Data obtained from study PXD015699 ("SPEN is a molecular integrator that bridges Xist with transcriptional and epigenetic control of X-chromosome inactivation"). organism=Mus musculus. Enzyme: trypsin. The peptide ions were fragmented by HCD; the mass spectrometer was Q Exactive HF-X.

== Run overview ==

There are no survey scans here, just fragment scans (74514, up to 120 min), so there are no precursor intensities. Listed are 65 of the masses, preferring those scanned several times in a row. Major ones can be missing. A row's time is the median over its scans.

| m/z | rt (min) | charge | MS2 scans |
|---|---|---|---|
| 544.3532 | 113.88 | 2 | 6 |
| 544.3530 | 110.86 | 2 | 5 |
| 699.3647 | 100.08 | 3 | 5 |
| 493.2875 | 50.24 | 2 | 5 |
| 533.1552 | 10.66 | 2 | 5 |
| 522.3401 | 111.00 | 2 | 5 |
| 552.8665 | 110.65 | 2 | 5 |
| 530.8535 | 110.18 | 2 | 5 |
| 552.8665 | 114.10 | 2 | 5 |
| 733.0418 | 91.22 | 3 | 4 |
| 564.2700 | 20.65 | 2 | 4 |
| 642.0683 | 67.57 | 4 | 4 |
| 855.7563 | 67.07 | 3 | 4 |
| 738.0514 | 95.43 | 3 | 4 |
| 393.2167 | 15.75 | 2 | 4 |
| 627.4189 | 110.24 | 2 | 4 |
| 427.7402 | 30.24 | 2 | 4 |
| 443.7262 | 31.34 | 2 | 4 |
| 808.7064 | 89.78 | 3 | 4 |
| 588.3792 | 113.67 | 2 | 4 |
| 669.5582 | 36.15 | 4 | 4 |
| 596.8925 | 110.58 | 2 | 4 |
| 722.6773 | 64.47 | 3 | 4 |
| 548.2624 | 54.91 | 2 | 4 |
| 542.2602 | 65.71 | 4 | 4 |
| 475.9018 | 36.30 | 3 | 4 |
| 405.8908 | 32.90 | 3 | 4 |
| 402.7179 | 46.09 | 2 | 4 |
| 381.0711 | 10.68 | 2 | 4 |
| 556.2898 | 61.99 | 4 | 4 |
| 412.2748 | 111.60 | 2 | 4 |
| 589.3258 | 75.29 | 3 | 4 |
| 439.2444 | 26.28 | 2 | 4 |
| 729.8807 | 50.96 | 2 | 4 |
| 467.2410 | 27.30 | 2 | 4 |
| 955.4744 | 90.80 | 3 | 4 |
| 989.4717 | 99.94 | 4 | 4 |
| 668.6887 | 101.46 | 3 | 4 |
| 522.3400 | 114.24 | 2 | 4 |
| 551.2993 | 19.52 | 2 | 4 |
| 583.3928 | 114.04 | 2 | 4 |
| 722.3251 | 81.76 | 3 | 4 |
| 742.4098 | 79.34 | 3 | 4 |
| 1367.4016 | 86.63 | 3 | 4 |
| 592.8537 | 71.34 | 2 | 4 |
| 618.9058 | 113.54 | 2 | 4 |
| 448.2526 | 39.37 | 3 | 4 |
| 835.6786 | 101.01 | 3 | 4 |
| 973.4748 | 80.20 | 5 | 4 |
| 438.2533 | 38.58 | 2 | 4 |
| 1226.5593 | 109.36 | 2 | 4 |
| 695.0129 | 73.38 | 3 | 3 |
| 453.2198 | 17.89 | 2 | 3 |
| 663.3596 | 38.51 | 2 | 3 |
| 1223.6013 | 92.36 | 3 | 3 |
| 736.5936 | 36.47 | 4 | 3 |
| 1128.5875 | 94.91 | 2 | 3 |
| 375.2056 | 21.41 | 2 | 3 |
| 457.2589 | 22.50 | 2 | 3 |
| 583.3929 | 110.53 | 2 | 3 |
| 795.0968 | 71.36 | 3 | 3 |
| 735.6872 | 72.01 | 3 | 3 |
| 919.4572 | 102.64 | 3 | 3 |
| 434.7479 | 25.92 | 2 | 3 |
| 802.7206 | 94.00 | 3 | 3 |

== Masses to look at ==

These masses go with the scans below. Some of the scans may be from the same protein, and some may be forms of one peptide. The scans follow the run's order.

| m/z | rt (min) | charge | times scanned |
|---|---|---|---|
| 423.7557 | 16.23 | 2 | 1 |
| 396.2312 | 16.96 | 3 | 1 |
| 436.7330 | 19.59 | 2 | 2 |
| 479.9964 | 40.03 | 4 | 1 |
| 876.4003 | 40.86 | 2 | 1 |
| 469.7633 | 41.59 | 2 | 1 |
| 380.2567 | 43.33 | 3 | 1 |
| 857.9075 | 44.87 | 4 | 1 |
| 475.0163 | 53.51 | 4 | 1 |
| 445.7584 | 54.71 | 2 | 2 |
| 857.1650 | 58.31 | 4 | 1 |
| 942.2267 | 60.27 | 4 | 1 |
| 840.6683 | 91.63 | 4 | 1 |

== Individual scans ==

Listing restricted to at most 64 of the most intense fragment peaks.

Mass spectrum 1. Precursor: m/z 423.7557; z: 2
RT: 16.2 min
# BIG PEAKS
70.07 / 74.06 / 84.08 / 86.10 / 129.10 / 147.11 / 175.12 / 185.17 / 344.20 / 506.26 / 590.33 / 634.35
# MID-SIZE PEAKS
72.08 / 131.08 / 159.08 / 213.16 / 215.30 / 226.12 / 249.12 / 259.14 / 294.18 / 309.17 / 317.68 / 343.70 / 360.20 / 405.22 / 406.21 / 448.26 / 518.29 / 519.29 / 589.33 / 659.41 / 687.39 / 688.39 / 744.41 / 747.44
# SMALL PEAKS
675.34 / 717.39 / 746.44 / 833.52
Sequences that fit:
  VIKETTR: 65%
Source protein: Mitochondrial carrier homolog 2 (Mtch2, Q791V5), if the peptide is right
Annotated peaks: 175.12 [y1], 506.26 [y4], 634.35 [y5], 317.68 [y5 2+], 747.44 [y6], 213.16 [b2], 259.14 [y2-NH3], 309.17 [y5-NH3 2+], 185.17 [a2], 72.08 [imm. V], 74.06 [imm. T], 84.08 [imm. K-NH3], 86.10 [imm. L/I]

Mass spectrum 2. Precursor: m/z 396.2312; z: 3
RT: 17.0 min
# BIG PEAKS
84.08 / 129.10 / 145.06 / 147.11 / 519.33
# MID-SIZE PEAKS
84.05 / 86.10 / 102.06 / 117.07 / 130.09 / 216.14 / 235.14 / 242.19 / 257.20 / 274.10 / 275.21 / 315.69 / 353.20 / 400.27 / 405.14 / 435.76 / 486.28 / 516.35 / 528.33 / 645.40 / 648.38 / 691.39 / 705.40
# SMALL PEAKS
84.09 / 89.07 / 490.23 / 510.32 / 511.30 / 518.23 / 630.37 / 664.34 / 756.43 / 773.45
Sequences that fit:
  SKTPQEGALKK: 99%
Source protein: Myb/SANT-like DNA-binding domain-containing protein 3 (Msantd3, Q9CR78)
Annotated peaks: 147.11 [y1], 275.21 [y2], 516.35 [y5], 645.40 [y6], 773.45 [y7], 435.76 [y8 2+], 486.28 [y9 2+], 216.14 [b2], 129.10 [y1-H2O], 130.09 [y1-NH3], 257.20 [y2-H2O], 756.43 [y7-NH3], 84.05 [imm. E-H2O], 84.08 [imm. K-NH3], 86.10 [imm. L/I], 102.06 [imm. E]

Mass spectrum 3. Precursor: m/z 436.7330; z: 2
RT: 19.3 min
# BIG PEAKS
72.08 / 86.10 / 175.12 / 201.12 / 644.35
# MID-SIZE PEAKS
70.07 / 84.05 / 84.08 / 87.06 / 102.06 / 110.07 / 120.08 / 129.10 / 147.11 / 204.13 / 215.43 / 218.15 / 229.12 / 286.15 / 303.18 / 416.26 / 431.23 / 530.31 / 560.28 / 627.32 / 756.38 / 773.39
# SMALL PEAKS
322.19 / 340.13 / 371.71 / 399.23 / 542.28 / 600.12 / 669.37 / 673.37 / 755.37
Sequences that fit:
  VENNLQR: 99%
Source protein: Kinetochore protein NDC80 homolog (Ndc80, Q9D0F1)
Annotated peaks: 175.12 [y1], 303.18 [y2], 416.26 [y3], 530.31 [y4], 644.35 [y5], 773.39 [y6], 229.12 [b2], 286.15 [y2-NH3], 399.23 [y3-NH3], 627.32 [y5-NH3], 755.37 [y6-H2O], 201.12 [a2], 72.08 [imm. V], 84.05 [imm. E-H2O], 86.10 [imm. L/I], 87.06 [imm. N], 102.06 [imm. E]

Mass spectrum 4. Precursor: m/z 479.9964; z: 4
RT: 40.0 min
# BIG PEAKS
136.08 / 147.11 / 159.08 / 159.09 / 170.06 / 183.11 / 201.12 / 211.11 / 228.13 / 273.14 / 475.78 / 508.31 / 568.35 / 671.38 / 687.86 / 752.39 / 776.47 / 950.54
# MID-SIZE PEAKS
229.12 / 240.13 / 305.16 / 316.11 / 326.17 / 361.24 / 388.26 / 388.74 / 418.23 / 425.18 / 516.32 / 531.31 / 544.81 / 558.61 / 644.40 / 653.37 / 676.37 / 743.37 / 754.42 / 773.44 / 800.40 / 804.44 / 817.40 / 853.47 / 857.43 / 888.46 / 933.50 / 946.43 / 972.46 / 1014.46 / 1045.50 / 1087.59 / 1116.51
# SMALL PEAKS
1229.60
Sequences that fit:
  LNWEDTAHPVTHQLQK: 99%
Source protein: DBF4-type zinc finger-containing protein 2 homolog (Zdbf2, Q5SS00)
Annotated peaks: 147.11 [y1], 388.26 [y3], 516.32 [y4], 653.37 [y5], 754.42 [y6], 950.54 [y8], 475.78 [y8 2+], 1087.59 [y9], 687.86 [y12 2+], 752.39 [y13 2+], 228.13 [b2], 933.50 [y8-NH3], 743.37 [y13-H2O 2+], 211.11 [b2-NH3], 425.18 [int DTAH], 159.09 [imm. W]

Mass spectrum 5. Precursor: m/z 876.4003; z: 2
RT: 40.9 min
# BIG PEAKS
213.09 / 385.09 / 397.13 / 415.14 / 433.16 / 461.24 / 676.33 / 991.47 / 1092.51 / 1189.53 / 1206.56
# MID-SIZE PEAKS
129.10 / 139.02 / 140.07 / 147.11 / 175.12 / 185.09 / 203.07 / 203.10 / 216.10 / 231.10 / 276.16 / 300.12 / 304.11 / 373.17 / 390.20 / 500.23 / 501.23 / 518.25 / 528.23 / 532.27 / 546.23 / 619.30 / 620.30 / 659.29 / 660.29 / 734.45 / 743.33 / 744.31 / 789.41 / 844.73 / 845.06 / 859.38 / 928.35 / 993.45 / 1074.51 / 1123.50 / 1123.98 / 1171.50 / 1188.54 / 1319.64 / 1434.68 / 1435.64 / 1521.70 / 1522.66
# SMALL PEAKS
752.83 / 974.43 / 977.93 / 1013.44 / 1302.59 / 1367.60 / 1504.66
Sequences that fit:
  ETSDINTDSLGSAANEK: 99%
Source protein: DBF4-type zinc finger-containing protein 2 homolog (Zdbf2, Q5SS00)
Annotated peaks: 147.11 [y1], 276.16 [y2], 390.20 [y3], 461.24 [y4], 532.27 [y5], 619.30 [y6], 676.33 [y7], 789.41 [y8], 991.47 [y10], 1092.51 [y11], 1206.56 [y12], 1319.64 [y13], 1434.68 [y14], 1521.70 [y15], 231.10 [b2], 433.16 [b4], 546.23 [b5], 660.29 [b6], 129.10 [y1-H2O], 373.17 [y3-NH3], 1074.51 [y11-H2O], 1188.54 [y12-H2O], 1189.53 [y12-NH3], 1504.66 [y15-NH3], 752.83 [y15-NH3 2+], 213.09 [b2-H2O], 300.12 [b3-H2O], 415.14 [b4-H2O], 528.23 [b5-H2O], 743.33 [b7-H2O], 744.31 [b7-NH3], 203.10 [a2], 518.25 [a5], 203.07 [int SD], 216.10 [int NT], 304.11 [int TSD]

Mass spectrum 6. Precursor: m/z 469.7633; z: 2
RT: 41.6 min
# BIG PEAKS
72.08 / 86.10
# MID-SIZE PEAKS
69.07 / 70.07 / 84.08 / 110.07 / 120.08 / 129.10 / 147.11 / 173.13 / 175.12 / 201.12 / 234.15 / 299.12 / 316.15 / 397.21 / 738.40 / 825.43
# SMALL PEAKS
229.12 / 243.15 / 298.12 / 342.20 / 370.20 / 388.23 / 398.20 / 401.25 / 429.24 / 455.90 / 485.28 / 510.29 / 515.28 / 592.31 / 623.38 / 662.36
Sequences that fit:
  ISDLIYSK: 99%
Source protein: DBF4-type zinc finger-containing protein 2 homolog (Zdbf2, Q5SS00)
Annotated peaks: 147.11 [y1], 234.15 [y2], 397.21 [y3], 510.29 [y4], 623.38 [y5], 738.40 [y6], 825.43 [y7], 201.12 [b2], 316.15 [b3], 429.24 [b4], 129.10 [y1-H2O], 173.13 [a2], 229.12 [int DL], 342.20 [int DLI], 84.08 [imm. K-NH3], 86.10 [imm. L/I]

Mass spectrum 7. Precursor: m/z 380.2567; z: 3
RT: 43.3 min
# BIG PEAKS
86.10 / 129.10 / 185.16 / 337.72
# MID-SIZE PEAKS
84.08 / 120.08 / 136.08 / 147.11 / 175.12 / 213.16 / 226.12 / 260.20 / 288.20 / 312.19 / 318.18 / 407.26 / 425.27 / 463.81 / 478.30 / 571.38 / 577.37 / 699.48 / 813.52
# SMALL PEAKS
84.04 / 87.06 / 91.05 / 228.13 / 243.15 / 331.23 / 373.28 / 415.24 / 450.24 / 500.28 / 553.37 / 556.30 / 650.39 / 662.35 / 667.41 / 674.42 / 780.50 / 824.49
Sequences that fit:
  LVLNKPTLLK: 99%
Source protein: DBF4-type zinc finger-containing protein 2 homolog (Zdbf2, Q5SS00)
Annotated peaks: 147.11 [y1], 260.20 [y2], 373.28 [y3], 571.38 [y5], 699.48 [y6], 813.52 [y7], 407.26 [y7 2+], 463.81 [y8 2+], 213.16 [b2], 129.10 [y1-H2O], 553.37 [y5-H2O], 185.16 [a2], 228.13 [int LN], 243.15 [int NK], 312.19 [int PTL], 84.08 [imm. K-NH3], 86.10 [imm. L/I], 87.06 [imm. N]
Probable second peptide in the scan: SPVFALK, 2+, precursor 381.23. Ions: 331.23 [y3], 478.30 [y4], 577.37 [y5], 674.42 [y6]

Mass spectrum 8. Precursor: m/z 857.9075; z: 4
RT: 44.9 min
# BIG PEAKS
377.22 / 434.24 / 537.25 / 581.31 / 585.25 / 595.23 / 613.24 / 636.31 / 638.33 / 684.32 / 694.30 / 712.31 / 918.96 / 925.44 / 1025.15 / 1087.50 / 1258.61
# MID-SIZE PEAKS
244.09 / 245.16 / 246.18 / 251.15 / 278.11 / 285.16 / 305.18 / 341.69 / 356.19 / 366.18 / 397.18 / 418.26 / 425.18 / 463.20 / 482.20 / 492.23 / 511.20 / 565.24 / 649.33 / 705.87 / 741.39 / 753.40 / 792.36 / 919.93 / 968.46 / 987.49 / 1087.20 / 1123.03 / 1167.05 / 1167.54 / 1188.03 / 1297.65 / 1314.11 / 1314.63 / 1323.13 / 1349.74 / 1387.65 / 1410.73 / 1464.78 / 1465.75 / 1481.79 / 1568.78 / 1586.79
Sequences that fit:
  AVGQGNEEQPSSAEAHPERDGSLETVAHELQR: 60%
Source protein: DBF4-type zinc finger-containing protein 2 homolog (Zdbf2, Q5SS00), if the peptide is right
Annotated peaks: 341.69 [y5 2+], 753.40 [y6], 918.96 [y16 2+], 987.49 [y17 2+], 1123.03 [y20 2+], 1258.61 [y23 2+], 1025.15 [y28 3+], 356.19 [b4], 1314.11 [y24-NH3 2+]

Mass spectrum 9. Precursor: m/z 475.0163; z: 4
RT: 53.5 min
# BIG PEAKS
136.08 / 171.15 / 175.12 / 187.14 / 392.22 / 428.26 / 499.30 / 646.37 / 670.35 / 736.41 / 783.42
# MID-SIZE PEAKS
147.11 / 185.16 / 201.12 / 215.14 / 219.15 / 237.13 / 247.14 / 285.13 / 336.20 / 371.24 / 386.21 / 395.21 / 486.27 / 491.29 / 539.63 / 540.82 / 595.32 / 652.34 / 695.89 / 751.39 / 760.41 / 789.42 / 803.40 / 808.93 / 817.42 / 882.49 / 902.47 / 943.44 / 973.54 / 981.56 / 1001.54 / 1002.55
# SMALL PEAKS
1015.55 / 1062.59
Sequences that fit:
  LSREPSFVVVHFAGPVR: 99%
Source protein: Unconventional myosin-XIX (Myo19, Q5SV80)
Annotated peaks: 175.12 [y1], 371.24 [y3], 428.26 [y4], 499.30 [y5], 646.37 [y6], 783.42 [y7], 392.22 [y7 2+], 882.49 [y8], 981.56 [y9], 491.29 [y9 2+], 540.82 [y10 2+], 595.32 [y16 3+], 201.12 [b2], 486.27 [b4], 670.35 [b6], 817.42 [b7], 652.34 [b6-H2O], 789.42 [a7], 219.15 [int FV-CO], 237.13 [int VH], 247.14 [int FV], 285.13 [int HF], 336.20 [int VVH]

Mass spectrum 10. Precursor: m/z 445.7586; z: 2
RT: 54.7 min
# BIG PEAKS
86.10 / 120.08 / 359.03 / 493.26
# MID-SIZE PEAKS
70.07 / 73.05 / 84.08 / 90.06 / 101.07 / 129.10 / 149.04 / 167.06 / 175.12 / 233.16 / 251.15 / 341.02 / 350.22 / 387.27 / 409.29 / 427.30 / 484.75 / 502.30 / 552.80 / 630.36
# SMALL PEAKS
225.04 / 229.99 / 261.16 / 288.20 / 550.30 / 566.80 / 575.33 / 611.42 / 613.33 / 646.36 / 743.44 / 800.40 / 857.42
Sequences that fit:
  FLQDVLR: 99%
Source protein: DBF4-type zinc finger-containing protein 2 homolog (Zdbf2, Q5SS00)
Annotated peaks: 175.12 [y1], 288.20 [y2], 387.27 [y3], 502.30 [y4], 630.36 [y5], 743.44 [y6], 261.16 [b2], 613.33 [y5-NH3], 233.16 [a2], 86.10 [imm. L/I], 101.07 [imm. Q], 120.08 [imm. F]

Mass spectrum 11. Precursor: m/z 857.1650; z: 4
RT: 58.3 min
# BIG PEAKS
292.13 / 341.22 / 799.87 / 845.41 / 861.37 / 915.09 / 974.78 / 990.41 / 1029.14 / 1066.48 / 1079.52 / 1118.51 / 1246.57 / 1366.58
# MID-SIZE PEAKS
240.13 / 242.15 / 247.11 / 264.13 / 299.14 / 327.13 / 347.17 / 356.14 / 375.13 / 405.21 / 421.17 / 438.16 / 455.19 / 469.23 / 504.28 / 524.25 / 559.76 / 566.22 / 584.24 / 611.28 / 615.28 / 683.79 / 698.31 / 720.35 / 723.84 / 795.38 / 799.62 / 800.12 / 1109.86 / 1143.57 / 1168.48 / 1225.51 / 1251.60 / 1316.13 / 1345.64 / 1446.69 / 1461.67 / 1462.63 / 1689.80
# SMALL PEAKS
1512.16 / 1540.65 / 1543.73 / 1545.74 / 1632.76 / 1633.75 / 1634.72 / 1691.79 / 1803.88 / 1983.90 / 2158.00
Sequences that fit:
  VLQYYQESEKPEELGSVTVQKEYSSSFDR: 99%
Source protein: Mitochondrial carrier homolog 2 (Mtch2, Q791V5)
Annotated peaks: 524.25 [y4], 611.28 [y5], 698.31 [y6], 861.37 [y7], 990.41 [y8], 1118.51 [y9], 559.76 [y9 2+], 1246.57 [y10], 1345.64 [y11], 1446.69 [y12], 723.84 [y12 2+], 1545.74 [y13], 1632.76 [y14], 1689.80 [y15], 845.41 [y15 2+], 2158.00 [y19], 1079.52 [y19 2+], 1143.57 [y20 2+], 1251.60 [y22 2+], 1316.13 [y23 2+], 1461.67 [y25 2+], 974.78 [y25 3+], 1029.14 [y26 3+], 341.22 [b3], 504.28 [b4], 615.28 [y10-NH3 2+], 242.15 [int LQ], 264.13 [int QY-CO], 292.13 [int QY], 356.14 [int PEE], 405.21 [int LQY], 421.17 [int YQE], 455.19 [int QYY], 469.23 [int PEEL], 1633.75 [y14 isotope]

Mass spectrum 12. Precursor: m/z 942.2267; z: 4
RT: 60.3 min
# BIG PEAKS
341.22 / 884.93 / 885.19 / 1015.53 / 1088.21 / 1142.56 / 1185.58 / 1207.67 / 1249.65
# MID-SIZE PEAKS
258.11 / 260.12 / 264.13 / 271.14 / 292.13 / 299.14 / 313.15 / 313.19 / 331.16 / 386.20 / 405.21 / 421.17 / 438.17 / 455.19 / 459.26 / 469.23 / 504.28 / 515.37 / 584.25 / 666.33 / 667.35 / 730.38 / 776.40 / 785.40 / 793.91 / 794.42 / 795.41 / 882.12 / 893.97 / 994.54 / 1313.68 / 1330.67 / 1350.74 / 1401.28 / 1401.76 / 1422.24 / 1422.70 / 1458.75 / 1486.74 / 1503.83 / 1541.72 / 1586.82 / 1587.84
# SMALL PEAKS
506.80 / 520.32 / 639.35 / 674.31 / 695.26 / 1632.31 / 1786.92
Against scan 11, this peptide measures about 340.25 Da heavier. Shared peaks include scan 11's b3 and b4. Moved by the same mass, divided by the ion's charge: that scan's y8 to 1330.67 (y11 here), y9 to 1458.75 (y12 here), y10 to 1586.82 (y13 here), y12 to 1786.92 (y15 here), y12 2+ to 893.97 (y15 2+ here).
Sequences that fit:
  VLQYYQESEKPEELGSVTVQKEYSSSFDRVIK: 90%
Source protein: Mitochondrial carrier homolog 2 (Mtch2, Q791V5)
Annotated peaks: 515.37 [y4], 1330.67 [y11], 1458.75 [y12], 1586.82 [y13], 793.91 [y13 2+], 1786.92 [y15], 893.97 [y15 2+], 1015.53 [y18 2+], 1249.65 [y22 2+], 1313.68 [y23 2+], 1088.21 [y28 3+], 1142.56 [y29 3+], 341.22 [b3], 504.28 [b4], 667.35 [b5], 795.41 [b6], 785.40 [y13-NH3 2+], 639.35 [a5], 258.11 [int QE], 264.13 [int QY-CO], 292.13 [int QY], 386.20 [int QKE], 405.21 [int LQY], 421.17 [int YQE], 455.19 [int QYY], 469.23 [int PEEL], 794.42 [y13 2+ isotope]

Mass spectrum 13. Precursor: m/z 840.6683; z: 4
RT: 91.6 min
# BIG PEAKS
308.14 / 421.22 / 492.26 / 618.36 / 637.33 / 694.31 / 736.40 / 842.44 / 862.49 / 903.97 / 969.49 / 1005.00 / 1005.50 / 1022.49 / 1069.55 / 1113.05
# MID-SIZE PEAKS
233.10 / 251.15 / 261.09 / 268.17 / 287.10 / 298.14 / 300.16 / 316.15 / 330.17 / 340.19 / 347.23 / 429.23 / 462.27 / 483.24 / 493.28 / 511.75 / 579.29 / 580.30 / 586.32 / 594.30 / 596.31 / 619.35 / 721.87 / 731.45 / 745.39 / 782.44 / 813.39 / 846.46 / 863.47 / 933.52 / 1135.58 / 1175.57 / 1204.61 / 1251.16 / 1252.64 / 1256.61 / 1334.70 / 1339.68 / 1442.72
Sequences that fit:
  HLLESGVNDGLSEAMDELDAVQREYQLTVK: 90%
Source protein: Kinetochore protein NDC80 homolog (Ndc80, Q9D0F1)
Annotated peaks: 347.23 [y3], 846.46 [y14 2+], 903.97 [y15 2+], 969.49 [y16 2+], 1005.00 [y17 2+], 1113.05 [y19 2+], 251.15 [b2], 493.28 [b4], 580.30 [b5], 637.33 [b6], 736.40 [b7], 483.24 [b9 2+], 1022.49 [b10], 511.75 [b10 2+], 1135.58 [b11], 1204.61 [b12-H2O], 287.10 [int NDG], 300.16 [int LDA], 330.17 [int LES], 1005.50 [y17 2+ isotope]

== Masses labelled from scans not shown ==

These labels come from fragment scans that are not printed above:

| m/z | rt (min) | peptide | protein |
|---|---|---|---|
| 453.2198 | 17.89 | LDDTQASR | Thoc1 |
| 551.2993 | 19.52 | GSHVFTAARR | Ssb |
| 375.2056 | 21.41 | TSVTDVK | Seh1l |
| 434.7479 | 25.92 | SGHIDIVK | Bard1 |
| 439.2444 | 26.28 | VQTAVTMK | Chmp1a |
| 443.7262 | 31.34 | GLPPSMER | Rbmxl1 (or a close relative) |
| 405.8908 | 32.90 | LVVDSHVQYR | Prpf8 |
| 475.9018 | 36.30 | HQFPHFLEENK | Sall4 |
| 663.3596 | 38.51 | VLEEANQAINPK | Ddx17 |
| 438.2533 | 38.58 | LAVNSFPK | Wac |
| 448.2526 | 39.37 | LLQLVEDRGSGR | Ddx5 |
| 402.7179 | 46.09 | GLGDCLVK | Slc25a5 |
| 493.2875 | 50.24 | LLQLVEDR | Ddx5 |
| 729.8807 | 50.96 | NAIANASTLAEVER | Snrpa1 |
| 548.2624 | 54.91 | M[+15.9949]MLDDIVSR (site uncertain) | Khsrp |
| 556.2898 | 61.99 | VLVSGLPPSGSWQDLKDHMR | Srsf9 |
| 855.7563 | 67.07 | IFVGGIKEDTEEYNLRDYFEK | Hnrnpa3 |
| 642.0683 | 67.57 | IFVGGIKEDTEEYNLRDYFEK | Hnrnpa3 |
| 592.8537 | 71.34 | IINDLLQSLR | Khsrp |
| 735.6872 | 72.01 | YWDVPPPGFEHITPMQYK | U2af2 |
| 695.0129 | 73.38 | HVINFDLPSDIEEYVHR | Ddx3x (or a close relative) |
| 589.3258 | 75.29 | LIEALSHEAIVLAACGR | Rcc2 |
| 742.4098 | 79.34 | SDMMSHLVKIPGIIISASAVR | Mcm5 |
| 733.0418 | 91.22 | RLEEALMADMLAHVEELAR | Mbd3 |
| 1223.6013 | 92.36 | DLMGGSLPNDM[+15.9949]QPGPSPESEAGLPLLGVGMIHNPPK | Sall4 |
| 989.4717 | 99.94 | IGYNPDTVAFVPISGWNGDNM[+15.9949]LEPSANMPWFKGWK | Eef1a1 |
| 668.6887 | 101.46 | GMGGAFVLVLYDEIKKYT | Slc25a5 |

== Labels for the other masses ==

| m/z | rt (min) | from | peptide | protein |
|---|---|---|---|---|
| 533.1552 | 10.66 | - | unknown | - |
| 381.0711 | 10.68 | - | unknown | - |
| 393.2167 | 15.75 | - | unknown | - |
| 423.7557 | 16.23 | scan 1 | VIKETTR (uncertain) | Mtch2, if the peptide is right |
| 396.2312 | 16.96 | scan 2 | SKTPQEGALKK | Msantd3 |
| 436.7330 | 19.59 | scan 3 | VENNLQR | Ndc80 |
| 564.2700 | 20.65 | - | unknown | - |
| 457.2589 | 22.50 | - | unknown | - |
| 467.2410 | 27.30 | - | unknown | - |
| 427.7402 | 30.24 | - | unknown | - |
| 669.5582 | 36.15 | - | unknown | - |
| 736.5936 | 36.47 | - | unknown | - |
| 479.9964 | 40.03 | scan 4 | LNWEDTAHPVTHQLQK | Zdbf2 |
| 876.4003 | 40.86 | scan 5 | ETSDINTDSLGSAANEK | Zdbf2 |
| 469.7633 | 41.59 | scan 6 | ISDLIYSK | Zdbf2 |
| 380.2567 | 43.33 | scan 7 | LVLNKPTLLK | Zdbf2 |
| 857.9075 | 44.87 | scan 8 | AVGQGNEEQPSSAEAHPERDGSLETVAHELQR (uncertain) | Zdbf2, if the peptide is right |
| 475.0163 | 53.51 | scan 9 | LSREPSFVVVHFAGPVR | Myo19 |
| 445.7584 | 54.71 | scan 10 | FLQDVLR | Zdbf2 |
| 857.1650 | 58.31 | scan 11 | VLQYYQESEKPEELGSVTVQKEYSSSFDR | Mtch2 |
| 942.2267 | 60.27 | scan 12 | VLQYYQESEKPEELGSVTVQKEYSSSFDRVIK | Mtch2 |
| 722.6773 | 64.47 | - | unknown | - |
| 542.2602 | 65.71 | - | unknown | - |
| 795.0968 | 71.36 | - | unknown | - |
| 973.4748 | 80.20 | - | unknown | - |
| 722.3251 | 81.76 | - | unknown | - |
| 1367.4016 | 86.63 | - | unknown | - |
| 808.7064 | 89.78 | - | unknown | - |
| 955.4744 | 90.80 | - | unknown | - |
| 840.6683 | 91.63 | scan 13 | HLLESGVNDGLSEAMDELDAVQREYQLTVK | Ndc80 |
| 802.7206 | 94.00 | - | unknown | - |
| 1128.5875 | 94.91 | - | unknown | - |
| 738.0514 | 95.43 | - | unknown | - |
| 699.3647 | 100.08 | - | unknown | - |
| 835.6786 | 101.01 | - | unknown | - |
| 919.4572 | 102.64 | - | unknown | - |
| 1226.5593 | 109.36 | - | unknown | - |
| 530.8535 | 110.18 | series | likely an ethoxylated polymer, in a series 44.026 Da apart in neutral mass | - |
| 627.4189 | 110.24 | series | likely an ethoxylated polymer, in a series 44.026 Da apart in neutral mass | - |
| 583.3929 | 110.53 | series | likely an ethoxylated polymer, in a series 44.026 Da apart in neutral mass | - |
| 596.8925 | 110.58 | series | likely an ethoxylated polymer, in a series 44.026 Da apart in neutral mass | - |
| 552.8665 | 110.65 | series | likely an ethoxylated polymer, in a series 44.026 Da apart in neutral mass | - |
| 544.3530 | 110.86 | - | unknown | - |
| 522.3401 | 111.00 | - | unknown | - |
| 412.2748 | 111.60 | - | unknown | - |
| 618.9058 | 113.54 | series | likely an ethoxylated polymer, in a series 44.026 Da apart in neutral mass | - |
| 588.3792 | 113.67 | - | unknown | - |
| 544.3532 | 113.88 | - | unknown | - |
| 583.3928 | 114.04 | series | likely an ethoxylated polymer, in a series 44.026 Da apart in neutral mass | - |
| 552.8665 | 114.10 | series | likely an ethoxylated polymer, in a series 44.026 Da apart in neutral mass | - |
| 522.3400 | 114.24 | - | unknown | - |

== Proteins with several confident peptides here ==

- Scans 3 and 13: 2 peptides of Kinetochore protein NDC80 homolog (Ndc80, Q9D0F1). These scans cover residues 540-569 and 578-584 of its 642 residues.
- Scans 4, 5, 6, 7 and 10: 5 peptides of DBF4-type zinc finger-containing protein 2 homolog (Zdbf2, Q5SS00). These scans cover residues 43-49, 335-344, 1127-1134, 1585-1601 and 1688-1703 of its 2493 residues. Scan 8 may belong here too.
- Scans 11 and 12: 2 peptides of Mitochondrial carrier homolog 2 (Mtch2, Q791V5). These scans cover residues 91-122 of its 303 residues. Scan 1 may belong here too.